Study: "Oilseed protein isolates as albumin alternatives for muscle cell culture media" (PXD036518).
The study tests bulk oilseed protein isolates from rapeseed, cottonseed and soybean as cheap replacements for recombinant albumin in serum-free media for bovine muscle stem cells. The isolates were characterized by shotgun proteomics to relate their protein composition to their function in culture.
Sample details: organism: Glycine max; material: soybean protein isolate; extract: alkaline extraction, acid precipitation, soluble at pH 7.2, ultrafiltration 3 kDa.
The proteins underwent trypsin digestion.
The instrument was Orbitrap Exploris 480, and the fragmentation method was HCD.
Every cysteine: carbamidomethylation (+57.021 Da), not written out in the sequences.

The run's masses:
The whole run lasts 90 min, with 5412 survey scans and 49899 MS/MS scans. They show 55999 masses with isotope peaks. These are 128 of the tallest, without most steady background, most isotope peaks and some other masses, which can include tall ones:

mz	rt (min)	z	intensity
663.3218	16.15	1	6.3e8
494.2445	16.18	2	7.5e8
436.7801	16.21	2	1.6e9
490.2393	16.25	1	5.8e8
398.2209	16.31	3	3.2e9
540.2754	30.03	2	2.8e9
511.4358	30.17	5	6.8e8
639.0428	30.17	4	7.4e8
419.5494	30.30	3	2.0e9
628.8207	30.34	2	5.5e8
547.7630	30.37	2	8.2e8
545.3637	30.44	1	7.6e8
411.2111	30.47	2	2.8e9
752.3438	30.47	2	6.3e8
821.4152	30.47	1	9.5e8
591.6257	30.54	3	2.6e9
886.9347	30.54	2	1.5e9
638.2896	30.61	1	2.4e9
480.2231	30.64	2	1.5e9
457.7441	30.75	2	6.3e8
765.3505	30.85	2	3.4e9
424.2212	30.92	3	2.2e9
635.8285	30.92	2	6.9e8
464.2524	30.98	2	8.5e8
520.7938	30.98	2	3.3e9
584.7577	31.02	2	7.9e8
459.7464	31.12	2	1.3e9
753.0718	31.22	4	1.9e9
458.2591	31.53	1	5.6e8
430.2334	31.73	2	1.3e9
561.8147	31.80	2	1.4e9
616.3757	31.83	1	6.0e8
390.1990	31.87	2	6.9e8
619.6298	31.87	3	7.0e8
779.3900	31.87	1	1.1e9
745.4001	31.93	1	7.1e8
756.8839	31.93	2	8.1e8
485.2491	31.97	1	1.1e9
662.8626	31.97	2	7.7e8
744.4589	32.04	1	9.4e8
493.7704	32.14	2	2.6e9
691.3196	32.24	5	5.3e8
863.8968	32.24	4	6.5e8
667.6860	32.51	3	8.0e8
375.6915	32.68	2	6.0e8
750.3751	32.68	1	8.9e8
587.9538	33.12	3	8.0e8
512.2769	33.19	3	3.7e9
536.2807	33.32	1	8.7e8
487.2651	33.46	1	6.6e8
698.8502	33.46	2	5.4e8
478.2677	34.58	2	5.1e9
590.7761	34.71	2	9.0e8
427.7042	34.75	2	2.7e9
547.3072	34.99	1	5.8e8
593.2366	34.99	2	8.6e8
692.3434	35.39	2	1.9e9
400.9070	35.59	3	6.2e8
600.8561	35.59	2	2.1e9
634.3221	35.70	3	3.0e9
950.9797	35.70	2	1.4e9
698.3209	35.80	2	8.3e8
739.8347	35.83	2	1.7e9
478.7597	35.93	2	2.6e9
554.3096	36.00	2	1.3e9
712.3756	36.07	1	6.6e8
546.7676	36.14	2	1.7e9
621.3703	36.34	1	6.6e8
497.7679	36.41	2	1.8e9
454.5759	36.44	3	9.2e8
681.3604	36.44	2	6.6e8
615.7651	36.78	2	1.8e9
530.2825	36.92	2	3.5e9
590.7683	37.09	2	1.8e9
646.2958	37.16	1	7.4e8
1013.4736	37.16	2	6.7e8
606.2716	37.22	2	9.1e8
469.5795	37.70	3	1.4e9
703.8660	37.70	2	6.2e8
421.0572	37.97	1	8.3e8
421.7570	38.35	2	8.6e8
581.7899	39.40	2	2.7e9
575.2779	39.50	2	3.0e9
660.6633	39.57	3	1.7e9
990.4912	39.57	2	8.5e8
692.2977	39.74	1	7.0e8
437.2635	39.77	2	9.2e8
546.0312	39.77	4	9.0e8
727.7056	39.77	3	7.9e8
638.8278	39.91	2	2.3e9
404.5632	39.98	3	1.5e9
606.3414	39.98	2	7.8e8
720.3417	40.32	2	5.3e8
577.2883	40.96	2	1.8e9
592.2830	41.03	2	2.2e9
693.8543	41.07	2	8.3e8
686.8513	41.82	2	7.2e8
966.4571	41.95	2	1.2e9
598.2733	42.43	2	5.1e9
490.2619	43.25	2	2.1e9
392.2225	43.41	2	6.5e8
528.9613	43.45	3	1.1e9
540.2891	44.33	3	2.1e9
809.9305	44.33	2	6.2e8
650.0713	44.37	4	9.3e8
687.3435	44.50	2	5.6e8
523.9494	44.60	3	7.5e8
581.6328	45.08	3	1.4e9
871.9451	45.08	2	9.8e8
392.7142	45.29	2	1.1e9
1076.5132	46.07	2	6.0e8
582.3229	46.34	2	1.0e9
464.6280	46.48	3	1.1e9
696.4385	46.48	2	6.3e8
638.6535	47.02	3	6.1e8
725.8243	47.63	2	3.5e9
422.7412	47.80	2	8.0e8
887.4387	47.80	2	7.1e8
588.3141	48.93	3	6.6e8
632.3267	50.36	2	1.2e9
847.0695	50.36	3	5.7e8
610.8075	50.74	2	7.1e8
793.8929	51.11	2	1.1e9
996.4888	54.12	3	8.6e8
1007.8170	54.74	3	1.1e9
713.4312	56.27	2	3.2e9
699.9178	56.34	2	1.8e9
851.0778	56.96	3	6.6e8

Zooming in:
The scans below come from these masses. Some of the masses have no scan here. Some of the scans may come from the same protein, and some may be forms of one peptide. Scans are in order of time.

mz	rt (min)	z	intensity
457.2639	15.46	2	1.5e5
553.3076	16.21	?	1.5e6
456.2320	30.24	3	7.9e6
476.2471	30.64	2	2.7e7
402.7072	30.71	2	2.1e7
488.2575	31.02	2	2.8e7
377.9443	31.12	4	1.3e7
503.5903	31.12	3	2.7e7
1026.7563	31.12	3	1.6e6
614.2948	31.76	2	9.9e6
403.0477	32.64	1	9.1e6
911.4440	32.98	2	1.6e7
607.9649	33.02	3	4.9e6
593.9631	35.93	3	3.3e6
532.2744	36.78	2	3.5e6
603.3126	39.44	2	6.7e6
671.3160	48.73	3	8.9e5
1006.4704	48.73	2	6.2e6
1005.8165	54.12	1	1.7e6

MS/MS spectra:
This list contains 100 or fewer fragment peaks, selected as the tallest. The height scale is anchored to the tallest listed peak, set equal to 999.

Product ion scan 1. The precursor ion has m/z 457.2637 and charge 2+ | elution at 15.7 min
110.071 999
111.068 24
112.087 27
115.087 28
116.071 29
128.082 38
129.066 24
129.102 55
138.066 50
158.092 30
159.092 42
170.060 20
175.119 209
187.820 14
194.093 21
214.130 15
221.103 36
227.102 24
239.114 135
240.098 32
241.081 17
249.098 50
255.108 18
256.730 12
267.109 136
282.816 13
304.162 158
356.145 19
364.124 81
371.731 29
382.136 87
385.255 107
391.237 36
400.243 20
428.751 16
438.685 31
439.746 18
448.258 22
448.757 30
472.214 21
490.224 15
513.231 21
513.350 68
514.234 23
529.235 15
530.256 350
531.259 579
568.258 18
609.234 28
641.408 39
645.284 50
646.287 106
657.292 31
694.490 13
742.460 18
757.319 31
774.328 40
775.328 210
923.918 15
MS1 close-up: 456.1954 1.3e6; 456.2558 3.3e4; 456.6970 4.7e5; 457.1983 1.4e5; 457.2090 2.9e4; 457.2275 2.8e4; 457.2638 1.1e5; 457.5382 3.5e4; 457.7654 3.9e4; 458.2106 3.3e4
Peptide call: GGGTQKPIR
Probability correct: 90%
Next best: none
Protein: Seed biotin-containing protein SBP65 (SBP65, Q39846)
Labelled peaks: 112.087 = immonium R-17; 158.092 = y1-17; 175.119 = y1; 255.108 = b4-18; 371.731 = y6(2+); 385.255 = y3; 391.237 = y7-18(2+); 400.243 = y7(2+); 428.751 = y8(2+); 448.258 = precursor-18(2+); 513.350 = y4; 641.408 = y5; 742.460 = y6

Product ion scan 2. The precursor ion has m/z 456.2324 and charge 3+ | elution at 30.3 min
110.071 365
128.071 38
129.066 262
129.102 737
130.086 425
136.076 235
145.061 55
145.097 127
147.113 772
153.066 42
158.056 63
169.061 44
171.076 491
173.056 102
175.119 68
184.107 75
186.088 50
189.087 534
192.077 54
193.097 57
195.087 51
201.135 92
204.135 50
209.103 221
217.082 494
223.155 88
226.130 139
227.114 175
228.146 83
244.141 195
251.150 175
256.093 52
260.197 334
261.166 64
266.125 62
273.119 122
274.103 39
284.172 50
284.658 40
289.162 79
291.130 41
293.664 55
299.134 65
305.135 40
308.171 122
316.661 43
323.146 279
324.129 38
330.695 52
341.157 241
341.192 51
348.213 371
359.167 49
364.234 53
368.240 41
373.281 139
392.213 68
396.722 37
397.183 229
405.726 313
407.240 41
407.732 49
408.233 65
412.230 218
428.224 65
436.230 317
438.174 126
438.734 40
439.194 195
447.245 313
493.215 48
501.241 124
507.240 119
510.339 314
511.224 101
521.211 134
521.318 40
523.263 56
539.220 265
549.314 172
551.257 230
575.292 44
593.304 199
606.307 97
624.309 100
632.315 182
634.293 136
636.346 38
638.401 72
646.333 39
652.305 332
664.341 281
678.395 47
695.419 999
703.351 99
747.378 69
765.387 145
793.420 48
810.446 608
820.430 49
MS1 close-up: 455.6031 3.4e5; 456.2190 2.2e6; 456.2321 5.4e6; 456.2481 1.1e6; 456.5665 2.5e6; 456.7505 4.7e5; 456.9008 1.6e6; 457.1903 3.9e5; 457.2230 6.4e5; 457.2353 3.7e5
Peptide call: AHVVEGAAGYAGHK
Probability correct: 99%
Next best: none
Protein: Seed biotin-containing protein SBP65 (SBP65, Q39846)
Labelled peaks: 110.071 = immonium H; 129.102 = y1-18; 130.086 = y1-17; 136.076 = immonium Y; 147.113 = y1; 209.103 = b2; 266.125 = internal AGH; 284.172 = y2; 308.171 = b3; 316.661 = y6(2+); 341.192 = y3; 407.240 = b4; 412.230 = y4; 575.292 = y5; 593.304 = b6; 632.315 = y6; 636.346 = a7; 646.333 = b7-18; 664.341 = b7; 703.351 = y7

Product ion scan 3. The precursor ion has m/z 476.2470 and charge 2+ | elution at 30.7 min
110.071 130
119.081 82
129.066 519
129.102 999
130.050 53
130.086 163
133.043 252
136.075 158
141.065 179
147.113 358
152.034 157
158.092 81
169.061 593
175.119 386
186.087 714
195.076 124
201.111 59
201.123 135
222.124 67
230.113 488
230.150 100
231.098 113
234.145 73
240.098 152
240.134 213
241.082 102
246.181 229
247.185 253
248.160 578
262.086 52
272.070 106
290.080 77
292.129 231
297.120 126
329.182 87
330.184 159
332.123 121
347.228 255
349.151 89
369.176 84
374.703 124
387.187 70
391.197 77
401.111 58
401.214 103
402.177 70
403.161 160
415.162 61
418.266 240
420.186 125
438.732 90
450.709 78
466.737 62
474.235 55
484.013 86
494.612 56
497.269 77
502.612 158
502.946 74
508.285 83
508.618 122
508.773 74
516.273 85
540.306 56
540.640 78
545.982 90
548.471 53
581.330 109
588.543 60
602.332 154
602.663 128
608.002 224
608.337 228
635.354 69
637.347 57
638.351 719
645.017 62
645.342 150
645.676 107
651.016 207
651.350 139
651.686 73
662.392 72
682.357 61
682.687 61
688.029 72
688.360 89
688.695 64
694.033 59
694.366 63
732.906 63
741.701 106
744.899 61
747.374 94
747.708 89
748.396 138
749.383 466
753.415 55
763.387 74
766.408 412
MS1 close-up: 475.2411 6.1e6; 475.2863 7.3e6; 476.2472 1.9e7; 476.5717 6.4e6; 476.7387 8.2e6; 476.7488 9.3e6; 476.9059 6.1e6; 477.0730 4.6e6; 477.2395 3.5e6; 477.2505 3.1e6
Peptide call: GQQGYAVTK
Probability correct: 98%
Next best: none
Protein: Seed biotin-containing protein SBP65 (SBP65, Q39846)
Labelled peaks: 129.102 = y1-18; 130.086 = y1-17; 136.075 = immonium Y; 147.113 = y1; 158.092 = a2; 169.061 = b2-17; 186.087 = b2; 201.123 = y4-17(2+); 230.150 = y2-18; 248.160 = y2; 292.129 = internal GYA; 297.120 = b3-17; 347.228 = y3; 349.151 = internal QGY; 374.703 = y7-18(2+); 391.197 = internal GYAV; 418.266 = y4; 420.186 = internal QGYA; 438.732 = y8-18(2+); 581.330 = y5; 638.351 = y6; 748.396 = y7-18; 749.383 = y7-17; 766.408 = y7

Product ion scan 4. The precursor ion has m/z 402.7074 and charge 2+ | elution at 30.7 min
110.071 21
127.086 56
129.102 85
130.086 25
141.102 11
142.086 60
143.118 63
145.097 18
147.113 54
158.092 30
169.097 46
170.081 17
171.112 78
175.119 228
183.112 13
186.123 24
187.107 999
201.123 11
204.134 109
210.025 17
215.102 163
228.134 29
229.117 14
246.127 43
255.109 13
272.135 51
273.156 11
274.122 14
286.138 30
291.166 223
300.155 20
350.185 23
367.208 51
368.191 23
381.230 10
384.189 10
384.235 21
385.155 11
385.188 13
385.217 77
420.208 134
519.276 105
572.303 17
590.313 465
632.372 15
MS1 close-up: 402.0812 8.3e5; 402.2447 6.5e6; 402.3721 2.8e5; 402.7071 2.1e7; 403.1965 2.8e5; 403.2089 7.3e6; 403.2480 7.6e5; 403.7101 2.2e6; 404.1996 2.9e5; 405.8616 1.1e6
Peptide call: DVAVESGK
Probability correct: 98%
Next best: none
Protein: Seed biotin-containing protein SBP65 (SBP65, Q39846)
Labelled peaks: 129.102 = y1-18; 130.086 = y1-17; 143.118 = internal VA-28; 147.113 = y1; 171.112 = internal VA; 186.123 = y2-18; 187.107 = a2; 201.123 = internal VE-28; 204.134 = y2; 215.102 = b2; 229.117 = internal VE; 273.156 = y3-18; 286.138 = b3; 291.166 = y3; 300.155 = internal AVE; 420.208 = y4; 519.276 = y5; 572.303 = y6-18; 590.313 = y6

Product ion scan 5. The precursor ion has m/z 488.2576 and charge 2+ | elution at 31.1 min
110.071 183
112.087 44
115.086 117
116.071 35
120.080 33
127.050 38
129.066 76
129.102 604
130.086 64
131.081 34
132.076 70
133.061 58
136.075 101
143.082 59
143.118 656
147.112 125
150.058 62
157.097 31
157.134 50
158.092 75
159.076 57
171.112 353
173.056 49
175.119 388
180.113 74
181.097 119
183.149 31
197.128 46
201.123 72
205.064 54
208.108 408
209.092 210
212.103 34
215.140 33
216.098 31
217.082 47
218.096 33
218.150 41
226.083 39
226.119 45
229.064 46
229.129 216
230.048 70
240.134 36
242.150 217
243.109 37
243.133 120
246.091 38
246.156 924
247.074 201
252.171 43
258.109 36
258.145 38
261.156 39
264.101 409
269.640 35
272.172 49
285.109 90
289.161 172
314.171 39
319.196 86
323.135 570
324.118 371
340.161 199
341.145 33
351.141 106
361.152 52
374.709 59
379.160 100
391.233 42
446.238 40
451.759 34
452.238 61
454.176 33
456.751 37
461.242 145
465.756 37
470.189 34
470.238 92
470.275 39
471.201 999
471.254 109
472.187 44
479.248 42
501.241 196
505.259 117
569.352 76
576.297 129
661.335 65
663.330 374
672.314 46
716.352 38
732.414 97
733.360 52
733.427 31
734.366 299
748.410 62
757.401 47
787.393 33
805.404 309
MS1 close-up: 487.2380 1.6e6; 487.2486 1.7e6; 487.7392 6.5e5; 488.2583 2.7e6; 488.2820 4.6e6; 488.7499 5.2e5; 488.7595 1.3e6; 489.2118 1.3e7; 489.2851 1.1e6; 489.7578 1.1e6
Peptide call: GLAASAGETAK
Probability correct: 99%
Next best: none
Protein: Seed biotin-containing protein SBP65 (SBP65, Q39846)
Labelled peaks: 129.102 = y1-18; 130.086 = y1-17; 143.118 = a2; 147.112 = y1; 171.112 = b2; 201.123 = y2-17; 216.098 = internal SAG; 218.150 = y2; 242.150 = b3; 258.109 = internal AGE; 319.196 = y3; 471.254 = b6; 479.248 = precursor-18(2+); 505.259 = y5; 576.297 = y6; 663.330 = y7; 716.352 = y8-18; 734.366 = y8; 787.393 = y9-18; 805.404 = y9

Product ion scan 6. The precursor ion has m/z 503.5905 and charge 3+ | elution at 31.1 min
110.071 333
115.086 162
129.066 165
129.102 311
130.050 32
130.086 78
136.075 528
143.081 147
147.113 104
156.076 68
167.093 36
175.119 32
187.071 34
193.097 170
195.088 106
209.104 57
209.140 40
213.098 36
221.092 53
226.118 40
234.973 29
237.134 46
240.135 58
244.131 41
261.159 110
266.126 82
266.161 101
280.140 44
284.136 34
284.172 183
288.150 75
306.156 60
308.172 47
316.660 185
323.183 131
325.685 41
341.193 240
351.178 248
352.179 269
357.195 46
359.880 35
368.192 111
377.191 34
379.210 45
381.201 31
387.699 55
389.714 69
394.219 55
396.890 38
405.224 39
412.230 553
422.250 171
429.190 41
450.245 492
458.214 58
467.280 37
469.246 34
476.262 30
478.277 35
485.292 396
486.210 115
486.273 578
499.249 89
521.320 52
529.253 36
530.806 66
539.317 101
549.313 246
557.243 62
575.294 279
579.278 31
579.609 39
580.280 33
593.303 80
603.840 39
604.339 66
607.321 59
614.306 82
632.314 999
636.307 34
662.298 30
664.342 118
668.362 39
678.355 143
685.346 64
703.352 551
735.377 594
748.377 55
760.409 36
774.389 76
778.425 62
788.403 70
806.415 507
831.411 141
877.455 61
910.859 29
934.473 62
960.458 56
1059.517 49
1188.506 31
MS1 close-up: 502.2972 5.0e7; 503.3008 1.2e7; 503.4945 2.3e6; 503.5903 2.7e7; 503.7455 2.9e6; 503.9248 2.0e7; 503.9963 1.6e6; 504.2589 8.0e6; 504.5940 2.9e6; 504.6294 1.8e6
Relative to scan 2, this peptide measures about 142.07 Da heavier. Recurring here: that scan's y1, y2, y3, y4, y5, y6, y6(2+) and y7. Moved by the same mass: scan 2's b2 to 351.178 (b4 here), b3 to 450.245 (b5 here), b4 to 549.313 (b6 here), b6 to 735.377 (b8 here), b7 to 806.415 (b9 here).
Peptide call: AAAHVVEGAAGYAGHK
Probability correct: 99%
Next best: none
Protein: Seed biotin-containing protein SBP65 (SBP65, Q39846)
Labelled peaks: 110.071 = immonium H; 115.086 = a2; 129.066 = internal GA; 129.102 = y1-18; 130.086 = y1-17; 136.075 = immonium Y; 143.081 = b2; 147.113 = y1; 167.093 = internal GH-28; 187.071 = internal EG; 193.097 = internal GY-28; 195.088 = internal GH; 209.104 = internal AH; 209.140 = internal HV-28; 221.092 = internal GY; 237.134 = internal HV; 266.126 = internal AGH; 266.161 = y2-18; 280.140 = internal AAH; 284.172 = y2; 288.150 = y5(2+); 308.172 = internal AHV; 316.660 = y6(2+); 323.183 = y3-18; 341.193 = y3; 351.178 = b4; 352.179 = y7(2+); 368.192 = b8(2+); 379.210 = internal AAHV; 387.699 = y8(2+); 394.219 = y4-18; 412.230 = y4; 422.250 = a5; 429.190 = internal YAGH; 450.245 = b5; 521.320 = a6; 549.313 = b6; 575.294 = y5; 632.314 = y6; 678.355 = b7; 703.352 = y7; 735.377 = b8; 774.389 = y8; 778.425 = a9; 788.403 = b9-18; 806.415 = b9; 831.411 = y9; 877.455 = b10; 934.473 = b11; 960.458 = y10; 1059.517 = y11

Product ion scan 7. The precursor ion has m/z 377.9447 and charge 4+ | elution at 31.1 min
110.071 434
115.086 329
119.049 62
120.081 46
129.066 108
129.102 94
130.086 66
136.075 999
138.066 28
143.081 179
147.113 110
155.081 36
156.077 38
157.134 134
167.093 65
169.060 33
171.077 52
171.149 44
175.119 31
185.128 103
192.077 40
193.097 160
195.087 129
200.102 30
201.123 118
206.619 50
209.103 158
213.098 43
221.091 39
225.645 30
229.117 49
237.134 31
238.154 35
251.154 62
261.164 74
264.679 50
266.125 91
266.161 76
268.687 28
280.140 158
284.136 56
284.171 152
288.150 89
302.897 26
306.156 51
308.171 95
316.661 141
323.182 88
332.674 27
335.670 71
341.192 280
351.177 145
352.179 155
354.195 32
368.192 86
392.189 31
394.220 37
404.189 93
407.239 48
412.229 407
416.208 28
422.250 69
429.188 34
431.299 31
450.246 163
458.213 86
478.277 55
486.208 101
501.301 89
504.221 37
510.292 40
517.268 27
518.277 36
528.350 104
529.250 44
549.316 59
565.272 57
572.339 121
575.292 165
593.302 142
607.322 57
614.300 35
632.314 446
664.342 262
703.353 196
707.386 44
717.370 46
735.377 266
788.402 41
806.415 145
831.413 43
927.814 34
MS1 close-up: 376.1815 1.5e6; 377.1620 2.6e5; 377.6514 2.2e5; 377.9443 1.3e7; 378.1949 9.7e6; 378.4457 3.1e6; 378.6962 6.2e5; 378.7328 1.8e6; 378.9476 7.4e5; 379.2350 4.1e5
The same neutral mass as scan 6, at another charge and at about the same time. Shared peaks include scan 6's y4, y5, y5(2+), y6, y6(2+), y7, y7(2+) and y9.
Peptide call: AAAHVVEGAAGYAGHK
Probability correct: 99%
Next best: none
Protein: Seed biotin-containing protein SBP65 (SBP65, Q39846)
Labelled peaks: 110.071 = immonium H; 115.086 = a2; 129.066 = internal GA; 129.102 = y1-18; 130.086 = y1-17; 136.075 = immonium Y; 143.081 = b2; 147.113 = y1; 167.093 = internal GH-28; 193.097 = internal GY-28; 195.087 = internal GH; 200.102 = internal GAA; 201.123 = internal VE-28; 206.619 = y4(2+); 209.103 = internal AH; 221.091 = internal GY; 229.117 = internal VE; 237.134 = internal HV; 266.125 = internal AGH; 266.161 = y2-18; 280.140 = internal AAH; 284.171 = y2; 288.150 = y5(2+); 308.171 = internal AHV; 316.661 = y6(2+); 323.182 = y3-18; 341.192 = y3; 351.177 = b4; 352.179 = y7(2+); 368.192 = b8(2+); 394.220 = y4-18; 407.239 = internal AHVV; 412.229 = y4; 416.208 = y9(2+); 422.250 = a5; 429.188 = internal YAGH; 450.246 = b5; 549.316 = b6; 575.292 = y5; 632.314 = y6; 703.353 = y7; 707.386 = a8; 717.370 = b8-18; 735.377 = b8; 788.402 = b9-18; 806.415 = b9; 831.413 = y9

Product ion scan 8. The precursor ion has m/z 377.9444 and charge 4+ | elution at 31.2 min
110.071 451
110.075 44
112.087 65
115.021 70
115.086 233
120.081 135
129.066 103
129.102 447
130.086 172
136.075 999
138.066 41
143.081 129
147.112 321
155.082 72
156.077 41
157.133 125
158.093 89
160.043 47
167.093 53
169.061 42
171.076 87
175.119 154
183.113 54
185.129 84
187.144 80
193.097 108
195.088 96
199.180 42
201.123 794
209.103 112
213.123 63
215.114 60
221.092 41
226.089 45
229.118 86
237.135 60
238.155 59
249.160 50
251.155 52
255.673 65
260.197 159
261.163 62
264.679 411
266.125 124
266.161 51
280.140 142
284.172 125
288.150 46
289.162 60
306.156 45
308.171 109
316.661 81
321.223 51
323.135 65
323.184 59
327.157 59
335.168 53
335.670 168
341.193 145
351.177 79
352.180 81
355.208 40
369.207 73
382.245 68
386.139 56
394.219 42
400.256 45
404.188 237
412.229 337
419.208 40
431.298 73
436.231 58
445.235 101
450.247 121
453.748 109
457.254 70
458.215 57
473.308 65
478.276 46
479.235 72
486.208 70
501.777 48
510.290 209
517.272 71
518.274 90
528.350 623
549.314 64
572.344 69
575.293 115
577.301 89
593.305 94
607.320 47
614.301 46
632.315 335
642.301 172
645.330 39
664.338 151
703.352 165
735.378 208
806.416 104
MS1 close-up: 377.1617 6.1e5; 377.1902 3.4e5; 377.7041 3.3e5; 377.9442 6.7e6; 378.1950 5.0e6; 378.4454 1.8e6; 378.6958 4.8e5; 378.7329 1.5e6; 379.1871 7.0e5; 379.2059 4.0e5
Same neutral mass as scan 6, at another charge and at about the same time. Recurring here: that scan's y3, y4, y5, y5(2+), y6, y6(2+), y7 and y7(2+).
Peptide call: AAAHVVEGAAGYAGHK
Probability correct: 99%
Next best: none
Protein: Seed biotin-containing protein SBP65 (SBP65, Q39846)
Labelled peaks: 110.071 = immonium H; 115.086 = a2; 129.102 = y1-18; 130.086 = y1-17; 136.075 = immonium Y; 143.081 = b2; 147.112 = y1; 266.125 = internal AGH; 266.161 = y2-18; 280.140 = internal AAH; 284.172 = y2; 288.150 = y5(2+); 308.171 = internal AHV; 316.661 = y6(2+); 323.184 = y3-18; 341.193 = y3; 351.177 = b4; 352.180 = y7(2+); 394.219 = y4-18; 412.229 = y4; 450.247 = b5; 549.314 = b6; 575.293 = y5; 632.315 = y6; 703.352 = y7; 735.378 = b8; 806.416 = b9

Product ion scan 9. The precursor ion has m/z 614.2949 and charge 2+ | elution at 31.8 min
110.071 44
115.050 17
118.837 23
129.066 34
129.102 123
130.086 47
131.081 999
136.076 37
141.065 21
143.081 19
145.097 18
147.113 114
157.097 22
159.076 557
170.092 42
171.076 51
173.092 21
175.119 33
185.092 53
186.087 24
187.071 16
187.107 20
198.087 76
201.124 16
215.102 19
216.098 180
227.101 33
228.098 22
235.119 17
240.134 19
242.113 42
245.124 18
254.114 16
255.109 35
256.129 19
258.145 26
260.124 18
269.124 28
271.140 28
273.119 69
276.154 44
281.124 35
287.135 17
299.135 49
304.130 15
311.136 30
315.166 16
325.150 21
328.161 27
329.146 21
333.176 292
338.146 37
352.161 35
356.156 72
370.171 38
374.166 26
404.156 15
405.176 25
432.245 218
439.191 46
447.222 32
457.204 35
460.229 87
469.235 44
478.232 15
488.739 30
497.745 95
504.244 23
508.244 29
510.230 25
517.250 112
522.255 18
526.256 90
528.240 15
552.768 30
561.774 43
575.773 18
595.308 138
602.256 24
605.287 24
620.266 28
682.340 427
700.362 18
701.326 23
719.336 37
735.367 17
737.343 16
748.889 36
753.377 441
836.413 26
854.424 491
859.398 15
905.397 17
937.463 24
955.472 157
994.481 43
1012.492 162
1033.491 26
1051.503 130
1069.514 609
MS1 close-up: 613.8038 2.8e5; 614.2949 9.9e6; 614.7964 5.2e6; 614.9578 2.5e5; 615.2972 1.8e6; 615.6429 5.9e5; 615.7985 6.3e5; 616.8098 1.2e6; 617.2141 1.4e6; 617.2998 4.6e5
Peptide call: SAGGTTASYVGEK
Probability correct: 99%
Next best: none
Protein: Seed biotin-containing protein SBP65 (SBP65, Q39846)
Labelled peaks: 115.050 = internal GG; 129.066 = internal AG; 129.102 = y1-18; 130.086 = y1-17; 131.081 = a2; 136.076 = immonium Y; 141.065 = b2-18; 145.097 = internal TA-28; 147.113 = y1; 157.097 = internal VG; 159.076 = b2; 173.092 = internal TA; 186.087 = internal AGG; 187.071 = internal GE; 198.087 = b3-18; 216.098 = b3; 242.113 = internal GTT-18; 245.124 = a4; 255.109 = b4-18; 258.145 = y2-18; 260.124 = internal GTT; 273.119 = b4; 276.154 = y2; 287.135 = internal AGGT; 315.166 = y3-18; 333.176 = y3; 356.156 = b5-18; 374.166 = b5; 432.245 = y4; 457.204 = b6-18; 469.235 = y9-18(2+); 497.745 = y10-18(2+); 526.256 = y11-18(2+); 528.240 = b7-18; 561.774 = y12-18(2+); 595.308 = y5; 605.287 = precursor-18(2+); 682.340 = y6; 735.367 = y7-18; 753.377 = y7; 836.413 = y8-18; 854.424 = y8; 937.463 = y9-18; 955.472 = y9; 994.481 = y10-18; 1012.492 = y10; 1051.503 = y11-18; 1069.514 = y11

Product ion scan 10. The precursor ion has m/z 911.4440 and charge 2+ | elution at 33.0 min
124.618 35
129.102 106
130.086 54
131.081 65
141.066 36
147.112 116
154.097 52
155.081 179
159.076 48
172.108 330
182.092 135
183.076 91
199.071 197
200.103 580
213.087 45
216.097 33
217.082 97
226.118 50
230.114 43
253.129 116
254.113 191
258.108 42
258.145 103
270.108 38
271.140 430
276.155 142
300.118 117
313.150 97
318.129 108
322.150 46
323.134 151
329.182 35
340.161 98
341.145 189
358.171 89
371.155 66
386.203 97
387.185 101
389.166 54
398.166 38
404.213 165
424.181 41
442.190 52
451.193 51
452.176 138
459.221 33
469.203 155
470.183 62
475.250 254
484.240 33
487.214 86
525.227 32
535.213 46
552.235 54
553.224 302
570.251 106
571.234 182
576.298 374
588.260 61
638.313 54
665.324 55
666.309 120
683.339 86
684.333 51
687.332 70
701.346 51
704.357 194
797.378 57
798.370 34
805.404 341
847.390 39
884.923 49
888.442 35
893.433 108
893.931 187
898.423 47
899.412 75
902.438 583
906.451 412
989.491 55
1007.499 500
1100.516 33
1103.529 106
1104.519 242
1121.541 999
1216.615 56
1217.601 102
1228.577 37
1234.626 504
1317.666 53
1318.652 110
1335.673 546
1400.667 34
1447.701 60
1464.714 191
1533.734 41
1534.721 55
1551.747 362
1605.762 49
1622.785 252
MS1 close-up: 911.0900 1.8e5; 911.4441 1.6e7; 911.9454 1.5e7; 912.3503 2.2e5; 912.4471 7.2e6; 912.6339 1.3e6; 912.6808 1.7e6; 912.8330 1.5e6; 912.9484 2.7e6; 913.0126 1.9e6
Peptide call: QAASETLNTTTQTAQEK
Probability correct: 99%
Next best: none
Protein: Seed biotin-containing protein SBP65 (SBP65, Q39846)
Labelled peaks: 129.102 = y1-18; 130.086 = y1-17; 131.081 = internal AS-28; 141.066 = internal AS-18; 147.112 = y1; 159.076 = internal AS; 172.108 = a2; 182.092 = b2-18; 183.076 = b2-17; 199.071 = internal SE-18; 200.103 = b2; 216.097 = internal NT; 217.082 = internal SE; 230.114 = internal TQ; 253.129 = b3-18; 254.113 = b3-17; 258.108 = internal QE; 258.145 = y2-18; 271.140 = b3; 276.155 = y2; 300.118 = internal SET-18; 318.129 = internal SET; 329.182 = internal TLN; 340.161 = b4-18; 341.145 = b4-17; 358.171 = b4; 386.203 = y3-18; 387.185 = y3-17; 389.166 = internal ASET; 404.213 = y3; 459.221 = a5; 469.203 = b5-18; 470.183 = b5-17; 475.250 = y4; 487.214 = b5; 570.251 = b6-18; 571.234 = b6-17; 576.298 = y5; 588.260 = b6; 683.339 = b7-18; 687.332 = y6-17; 701.346 = b7; 704.357 = y6; 797.378 = b8-18; 805.404 = y7; 888.442 = y8-18; 898.423 = b9-18; 899.412 = b9-17; 902.438 = precursor-18(2+); 906.451 = y8; 989.491 = y9-18; 1007.499 = y9; 1100.516 = b11-18; 1103.529 = y10-18; 1104.519 = y10-17; 1121.541 = y10; 1216.615 = y11-18; 1217.601 = y11-17; 1228.577 = b12-18; 1234.626 = y11; 1317.666 = y12-18; 1318.652 = y12-17; 1335.673 = y12; 1400.667 = b14-18; 1447.701 = y13-17; 1464.714 = y13; 1533.734 = y14-18; 1534.721 = y14-17; 1551.747 = y14; 1605.762 = y15-17; 1622.785 = y15

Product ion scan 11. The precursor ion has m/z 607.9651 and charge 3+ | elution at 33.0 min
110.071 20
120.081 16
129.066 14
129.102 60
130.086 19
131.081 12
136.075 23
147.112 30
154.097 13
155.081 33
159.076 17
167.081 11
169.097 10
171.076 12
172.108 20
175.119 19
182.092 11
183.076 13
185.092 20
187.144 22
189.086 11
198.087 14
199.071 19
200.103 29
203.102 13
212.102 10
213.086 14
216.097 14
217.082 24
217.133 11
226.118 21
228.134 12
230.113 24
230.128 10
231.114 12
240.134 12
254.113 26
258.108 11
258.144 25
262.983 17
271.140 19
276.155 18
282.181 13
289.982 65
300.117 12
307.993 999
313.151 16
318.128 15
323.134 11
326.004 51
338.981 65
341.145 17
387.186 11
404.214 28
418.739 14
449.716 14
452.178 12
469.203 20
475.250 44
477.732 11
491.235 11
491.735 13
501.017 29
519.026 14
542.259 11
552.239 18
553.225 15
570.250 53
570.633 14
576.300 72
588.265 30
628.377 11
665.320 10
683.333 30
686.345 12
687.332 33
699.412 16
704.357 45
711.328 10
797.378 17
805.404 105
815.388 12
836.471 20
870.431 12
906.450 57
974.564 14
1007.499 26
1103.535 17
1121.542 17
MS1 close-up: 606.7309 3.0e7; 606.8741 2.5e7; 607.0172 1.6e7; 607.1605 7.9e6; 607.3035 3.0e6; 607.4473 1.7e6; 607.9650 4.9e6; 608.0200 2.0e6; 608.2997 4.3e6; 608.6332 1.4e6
Same neutral mass as scan 10, in a different charge state and at about the same time. The peaks in common include scan 10's y3, y4, y5, y6, y7, y8, y9 and y10.
Peptide call: QAASETLNTTTQTAQEK
Probability correct: 99%
Next best: none
Protein: Seed biotin-containing protein SBP65 (SBP65, Q39846)
Labelled peaks: 129.102 = y1-18; 130.086 = y1-17; 147.112 = y1; 172.108 = a2; 182.092 = b2-18; 183.076 = b2-17; 200.103 = b2; 212.102 = internal AAS-18; 230.113 = internal AAS; 254.113 = b3-17; 258.144 = y2-18; 271.140 = b3; 276.155 = y2; 300.117 = internal SET-18; 318.128 = internal SET; 341.145 = b4-17; 387.186 = y3-17; 404.214 = y3; 469.203 = b5-18; 475.250 = y4; 570.250 = b6-18; 576.300 = y5; 588.265 = b6; 683.333 = b7-18; 686.345 = y6-18; 687.332 = y6-17; 704.357 = y6; 797.378 = b8-18; 805.404 = y7; 815.388 = b8; 906.450 = y8; 1007.499 = y9; 1103.535 = y10-18; 1121.542 = y10

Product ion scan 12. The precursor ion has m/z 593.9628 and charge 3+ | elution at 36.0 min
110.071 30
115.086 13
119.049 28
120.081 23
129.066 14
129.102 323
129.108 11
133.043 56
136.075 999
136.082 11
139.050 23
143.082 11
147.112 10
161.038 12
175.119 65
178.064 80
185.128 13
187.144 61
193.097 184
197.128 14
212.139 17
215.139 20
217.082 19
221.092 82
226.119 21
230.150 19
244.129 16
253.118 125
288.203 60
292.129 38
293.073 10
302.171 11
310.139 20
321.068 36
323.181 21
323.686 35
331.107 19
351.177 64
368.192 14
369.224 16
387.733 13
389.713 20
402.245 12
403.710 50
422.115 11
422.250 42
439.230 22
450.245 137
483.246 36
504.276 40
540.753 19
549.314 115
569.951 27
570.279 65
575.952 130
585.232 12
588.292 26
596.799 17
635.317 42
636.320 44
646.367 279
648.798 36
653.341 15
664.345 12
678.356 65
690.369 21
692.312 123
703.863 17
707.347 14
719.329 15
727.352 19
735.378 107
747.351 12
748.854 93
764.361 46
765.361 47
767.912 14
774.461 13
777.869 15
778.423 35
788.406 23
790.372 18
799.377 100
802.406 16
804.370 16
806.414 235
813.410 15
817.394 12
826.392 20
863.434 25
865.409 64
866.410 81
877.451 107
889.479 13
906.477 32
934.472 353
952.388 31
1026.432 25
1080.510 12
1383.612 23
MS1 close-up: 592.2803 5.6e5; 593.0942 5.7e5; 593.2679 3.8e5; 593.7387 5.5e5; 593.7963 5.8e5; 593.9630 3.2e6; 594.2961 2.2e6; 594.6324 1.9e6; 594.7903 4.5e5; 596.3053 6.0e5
Against scan 7, this peptide measures about 271.12 Da heavier. Recurring here: scan 7's b2, b4, b5, b6, b8, b8(2+) and b9.
Peptide call: AAAHVVEGAAGYAGHKAAE
Probability correct: 99%
Next best: none
Protein: Seed biotin-containing protein SBP65 (SBP65, Q39846)
Labelled peaks: 110.071 = immonium H; 115.086 = a2; 129.066 = internal GA; 136.075 = immonium Y; 143.082 = b2; 193.097 = internal GY-28; 221.092 = internal GY; 292.129 = internal AGY; 323.181 = a4; 351.177 = b4; 368.192 = b8(2+); 403.710 = b9(2+); 422.250 = a5; 439.230 = b10(2+); 450.245 = b5; 549.314 = b6; 588.292 = precursor-17(3+); 678.356 = b7; 735.378 = b8; 778.423 = a9; 788.406 = b9-18; 806.414 = b9; 877.451 = b10; 906.477 = a11; 934.472 = b11

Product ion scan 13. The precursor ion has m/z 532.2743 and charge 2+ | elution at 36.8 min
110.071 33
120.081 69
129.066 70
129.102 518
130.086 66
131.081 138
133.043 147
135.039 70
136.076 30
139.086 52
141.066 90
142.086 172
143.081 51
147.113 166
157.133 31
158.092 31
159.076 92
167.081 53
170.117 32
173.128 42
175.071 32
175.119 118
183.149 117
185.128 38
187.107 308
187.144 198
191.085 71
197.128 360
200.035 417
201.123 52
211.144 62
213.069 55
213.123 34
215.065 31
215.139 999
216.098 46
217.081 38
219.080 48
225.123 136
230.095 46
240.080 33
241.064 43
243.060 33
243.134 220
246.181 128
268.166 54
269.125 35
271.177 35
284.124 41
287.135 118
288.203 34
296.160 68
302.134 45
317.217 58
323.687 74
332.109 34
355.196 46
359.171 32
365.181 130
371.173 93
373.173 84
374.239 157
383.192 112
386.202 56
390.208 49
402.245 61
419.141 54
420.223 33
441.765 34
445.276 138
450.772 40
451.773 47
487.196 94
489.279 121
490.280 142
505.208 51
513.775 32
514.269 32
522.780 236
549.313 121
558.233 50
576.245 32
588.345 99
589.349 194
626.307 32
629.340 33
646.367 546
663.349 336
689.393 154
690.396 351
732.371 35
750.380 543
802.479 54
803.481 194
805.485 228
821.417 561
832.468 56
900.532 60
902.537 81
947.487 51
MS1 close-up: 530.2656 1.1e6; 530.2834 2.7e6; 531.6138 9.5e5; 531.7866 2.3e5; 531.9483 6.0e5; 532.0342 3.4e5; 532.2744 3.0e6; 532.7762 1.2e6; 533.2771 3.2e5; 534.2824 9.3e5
Peptide call: ELASMSAGAVK
Probability correct: 99%
Next best: none
Protein: Seed biotin-containing protein SBP65 (SBP65, Q39846)
Labelled peaks: 129.102 = y1-18; 130.086 = y1-17; 147.113 = y1; 215.139 = a2; 216.098 = internal SAG; 225.123 = b2-18; 243.134 = b2; 246.181 = y2; 287.135 = internal SAGA; 296.160 = b3-18; 317.217 = y3; 374.239 = y4; 383.192 = b4-18; 445.276 = y5; 663.349 = y7; 732.371 = y8-18; 750.380 = y8; 821.417 = y9

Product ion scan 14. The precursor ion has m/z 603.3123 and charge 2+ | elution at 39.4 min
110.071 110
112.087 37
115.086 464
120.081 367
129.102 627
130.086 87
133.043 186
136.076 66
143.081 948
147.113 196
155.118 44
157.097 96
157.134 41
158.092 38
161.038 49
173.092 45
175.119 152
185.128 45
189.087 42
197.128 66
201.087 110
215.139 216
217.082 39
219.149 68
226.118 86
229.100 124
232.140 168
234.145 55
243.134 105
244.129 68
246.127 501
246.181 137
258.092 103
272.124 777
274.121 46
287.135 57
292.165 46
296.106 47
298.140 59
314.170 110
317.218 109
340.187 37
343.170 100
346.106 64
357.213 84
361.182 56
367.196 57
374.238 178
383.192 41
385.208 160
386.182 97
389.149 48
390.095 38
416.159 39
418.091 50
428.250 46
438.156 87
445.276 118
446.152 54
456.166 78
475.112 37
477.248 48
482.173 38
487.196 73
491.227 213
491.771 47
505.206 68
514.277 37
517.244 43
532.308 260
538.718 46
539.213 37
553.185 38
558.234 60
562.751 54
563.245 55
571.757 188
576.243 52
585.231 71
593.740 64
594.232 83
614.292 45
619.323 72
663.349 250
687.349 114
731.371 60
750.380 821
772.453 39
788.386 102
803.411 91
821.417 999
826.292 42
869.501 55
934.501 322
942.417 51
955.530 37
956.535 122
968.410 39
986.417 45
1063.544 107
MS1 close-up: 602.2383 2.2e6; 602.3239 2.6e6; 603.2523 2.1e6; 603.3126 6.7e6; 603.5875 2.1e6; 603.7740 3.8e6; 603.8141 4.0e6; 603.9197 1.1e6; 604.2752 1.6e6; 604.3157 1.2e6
Compared with scan 13, the neutral mass is about 142.08 Da heavier. The peaks in common include that scan's y1, y2, y3, y4, y5, y7, y8 and y9. Shifted by that mass: scan 13's b2 to 385.208 (b4 here).
Peptide call: AAELASMSAGAVK
Probability correct: 99%
Next best: none
Protein: Seed biotin-containing protein SBP65 (SBP65, Q39846)
Labelled peaks: 115.086 = a2; 129.102 = y1-18; 130.086 = y1-17; 143.081 = b2; 147.113 = y1; 157.134 = internal LA-28; 173.092 = internal AE-28; 185.128 = internal LA; 201.087 = internal AE; 215.139 = internal EL-28; 243.134 = internal EL; 244.129 = a3; 246.181 = y2; 272.124 = b3; 287.135 = internal SAGA; 314.170 = internal AEL; 317.218 = y3; 357.213 = y4-17; 367.196 = b4-18; 374.238 = y4; 385.208 = b4; 428.250 = y5-17; 445.276 = y5; 532.308 = y6; 663.349 = y7; 750.380 = y8; 803.411 = y9-18; 821.417 = y9; 934.501 = y10; 1063.544 = y11

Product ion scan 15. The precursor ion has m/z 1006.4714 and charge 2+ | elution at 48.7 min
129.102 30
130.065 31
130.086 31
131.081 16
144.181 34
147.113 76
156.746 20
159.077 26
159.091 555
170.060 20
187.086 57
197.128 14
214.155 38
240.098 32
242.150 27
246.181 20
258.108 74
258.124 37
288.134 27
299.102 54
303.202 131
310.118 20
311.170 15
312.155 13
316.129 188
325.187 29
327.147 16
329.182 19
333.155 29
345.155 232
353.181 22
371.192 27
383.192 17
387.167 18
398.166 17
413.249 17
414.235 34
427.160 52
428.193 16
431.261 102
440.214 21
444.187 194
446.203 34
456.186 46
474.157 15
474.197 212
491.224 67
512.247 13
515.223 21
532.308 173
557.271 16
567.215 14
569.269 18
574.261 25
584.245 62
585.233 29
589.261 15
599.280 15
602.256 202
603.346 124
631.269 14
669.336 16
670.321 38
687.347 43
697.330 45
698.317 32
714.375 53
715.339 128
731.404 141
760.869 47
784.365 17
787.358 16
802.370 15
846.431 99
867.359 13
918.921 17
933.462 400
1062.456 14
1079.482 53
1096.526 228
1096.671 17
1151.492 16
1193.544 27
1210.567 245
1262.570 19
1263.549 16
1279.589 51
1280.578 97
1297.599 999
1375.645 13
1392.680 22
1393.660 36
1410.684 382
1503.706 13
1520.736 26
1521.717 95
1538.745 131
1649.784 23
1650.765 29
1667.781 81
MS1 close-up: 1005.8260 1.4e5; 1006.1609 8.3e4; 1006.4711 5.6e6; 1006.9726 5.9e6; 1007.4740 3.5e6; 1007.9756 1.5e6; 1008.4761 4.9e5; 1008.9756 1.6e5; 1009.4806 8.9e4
Peptide call: SAWEQISNYSDQATQGVK
Probability correct: 99%
Next best: none
Protein: Seed biotin-containing protein SBP65 (SBP65, Q39846)
Labelled peaks: 129.102 = y1-18; 130.086 = y1-17; 131.081 = a2; 147.113 = y1; 159.077 = b2; 159.091 = immonium W; 214.155 = internal QI-28; 240.098 = internal EQ-18; 242.150 = internal QI; 246.181 = y2; 258.108 = internal EQ; 258.124 = internal AW; 288.134 = internal WE-28; 303.202 = y3; 311.170 = internal QIS-18; 316.129 = internal WE; 327.147 = b3-18; 329.182 = internal QIS; 345.155 = b3; 353.181 = internal EQI-18; 371.192 = internal EQI; 387.167 = internal AWE; 413.249 = y4-18; 414.235 = y4-17; 431.261 = y4; 444.187 = internal WEQ; 446.203 = a4; 456.186 = b4-18; 474.197 = b4; 515.223 = internal AWEQ; 532.308 = y5; 557.271 = internal WEQI; 574.261 = a5; 584.245 = b5-18; 585.233 = b5-17; 602.256 = b5; 603.346 = y6; 687.347 = a6; 697.330 = b6-18; 698.317 = b6-17; 714.375 = y7-17; 715.339 = b6; 731.404 = y7; 760.869 = y14-18(2+); 784.365 = b7-18; 802.370 = b7; 846.431 = y8; 918.921 = y16-17(2+); 933.462 = y9; 1062.456 = b9-17; 1079.482 = b9; 1096.526 = y10; 1193.544 = y11-17; 1210.567 = y11; 1279.589 = y12-18; 1280.578 = y12-17; 1297.599 = y12; 1392.680 = y13-18; 1393.660 = y13-17; 1410.684 = y13; 1520.736 = y14-18; 1521.717 = y14-17; 1538.745 = y14; 1649.784 = y15-18; 1650.765 = y15-17; 1667.781 = y15

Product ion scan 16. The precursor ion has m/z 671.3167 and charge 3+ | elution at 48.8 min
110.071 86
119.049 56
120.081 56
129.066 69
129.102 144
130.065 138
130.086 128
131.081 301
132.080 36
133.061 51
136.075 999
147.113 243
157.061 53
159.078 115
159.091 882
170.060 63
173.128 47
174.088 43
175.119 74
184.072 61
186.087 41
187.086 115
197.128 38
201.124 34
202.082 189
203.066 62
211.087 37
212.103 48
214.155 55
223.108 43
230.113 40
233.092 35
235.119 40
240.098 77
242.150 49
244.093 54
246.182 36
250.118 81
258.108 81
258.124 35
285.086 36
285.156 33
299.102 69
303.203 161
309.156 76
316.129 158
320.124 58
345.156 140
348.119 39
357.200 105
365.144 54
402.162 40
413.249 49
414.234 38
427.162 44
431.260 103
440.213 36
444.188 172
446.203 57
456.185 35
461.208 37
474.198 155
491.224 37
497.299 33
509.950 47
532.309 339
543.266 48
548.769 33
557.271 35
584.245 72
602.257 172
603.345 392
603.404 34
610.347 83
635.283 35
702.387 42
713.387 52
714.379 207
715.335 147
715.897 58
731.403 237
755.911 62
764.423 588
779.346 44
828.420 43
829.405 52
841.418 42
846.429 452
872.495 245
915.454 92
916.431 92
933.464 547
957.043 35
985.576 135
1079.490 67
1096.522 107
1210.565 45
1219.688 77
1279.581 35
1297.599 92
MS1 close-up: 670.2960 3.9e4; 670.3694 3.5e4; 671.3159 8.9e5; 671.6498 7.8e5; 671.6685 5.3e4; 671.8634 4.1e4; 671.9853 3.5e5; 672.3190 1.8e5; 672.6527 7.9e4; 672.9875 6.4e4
The same neutral mass as scan 15, in a different charge state and at about the same time. Recurring here: that scan's y5, y6, y7, y8, y9, y10, y11 and y12.
Peptide call: SAWEQISNYSDQATQGVK
Probability correct: 99%
Next best: none
Protein: Seed biotin-containing protein SBP65 (SBP65, Q39846)
Labelled peaks: 129.102 = y1-18; 130.086 = y1-17; 131.081 = a2; 136.075 = immonium Y; 147.113 = y1; 159.078 = b2; 159.091 = immonium W; 173.128 = internal IS-28; 174.088 = internal SN-28; 184.072 = internal SN-18; 186.087 = internal QG; 201.124 = internal IS; 202.082 = internal SN; 203.066 = internal SD; 212.103 = internal TQ-18; 214.155 = internal QI-28; 230.113 = internal TQ; 240.098 = internal EQ-18; 242.150 = internal QI; 244.093 = internal DQ; 246.182 = y2; 258.108 = internal EQ; 258.124 = internal AW; 285.156 = internal QGV; 303.203 = y3; 316.129 = internal WE; 345.156 = b3; 357.200 = y7-18(2+); 365.144 = internal SNY; 402.162 = internal SDQA; 413.249 = y4-18; 414.234 = y4-17; 431.260 = y4; 444.188 = internal WEQ; 446.203 = a4; 456.185 = b4-18; 474.198 = b4; 532.309 = y5; 548.769 = y10(2+); 557.271 = internal WEQI; 584.245 = b5-18; 602.257 = b5; 603.345 = y6; 713.387 = y7-18; 714.379 = y7-17; 715.335 = b6; 731.403 = y7; 828.420 = y8-18; 829.405 = y8-17; 846.429 = y8; 915.454 = y9-18; 933.464 = y9; 1079.490 = b9; 1096.522 = y10; 1210.565 = y11; 1279.581 = y12-18; 1297.599 = y12

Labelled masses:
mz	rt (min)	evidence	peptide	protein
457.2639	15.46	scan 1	GGGTQKPIR	SBP65
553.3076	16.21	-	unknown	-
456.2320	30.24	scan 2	AHVVEGAAGYAGHK	SBP65
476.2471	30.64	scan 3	GQQGYAVTK	SBP65
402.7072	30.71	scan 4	DVAVESGK	SBP65
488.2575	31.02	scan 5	GLAASAGETAK	SBP65
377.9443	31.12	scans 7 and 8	AAAHVVEGAAGYAGHK	SBP65
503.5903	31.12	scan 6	AAAHVVEGAAGYAGHK	SBP65
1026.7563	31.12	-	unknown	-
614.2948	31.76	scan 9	SAGGTTASYVGEK	SBP65
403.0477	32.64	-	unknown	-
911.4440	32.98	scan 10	QAASETLNTTTQTAQEK	SBP65
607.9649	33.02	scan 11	QAASETLNTTTQTAQEK	SBP65
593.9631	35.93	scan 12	AAAHVVEGAAGYAGHKAAE	SBP65
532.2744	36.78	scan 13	ELASMSAGAVK	SBP65
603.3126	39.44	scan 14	AAELASMSAGAVK	SBP65
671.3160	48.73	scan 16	SAWEQISNYSDQATQGVK	SBP65
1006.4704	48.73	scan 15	SAWEQISNYSDQATQGVK	SBP65
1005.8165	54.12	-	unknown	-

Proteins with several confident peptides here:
- Scans 1, 2, 3, 4, 5, 6, 7, 8, 9, 10, 11, 12, 13, 14, 15 and 16: 12 peptides of Seed biotin-containing protein SBP65 (SBP65, Q39846). These scans cover residues 201-209, 220-237, 245-261, 280-288, 322-334, 340-347 and 385-424 of its 643 residues.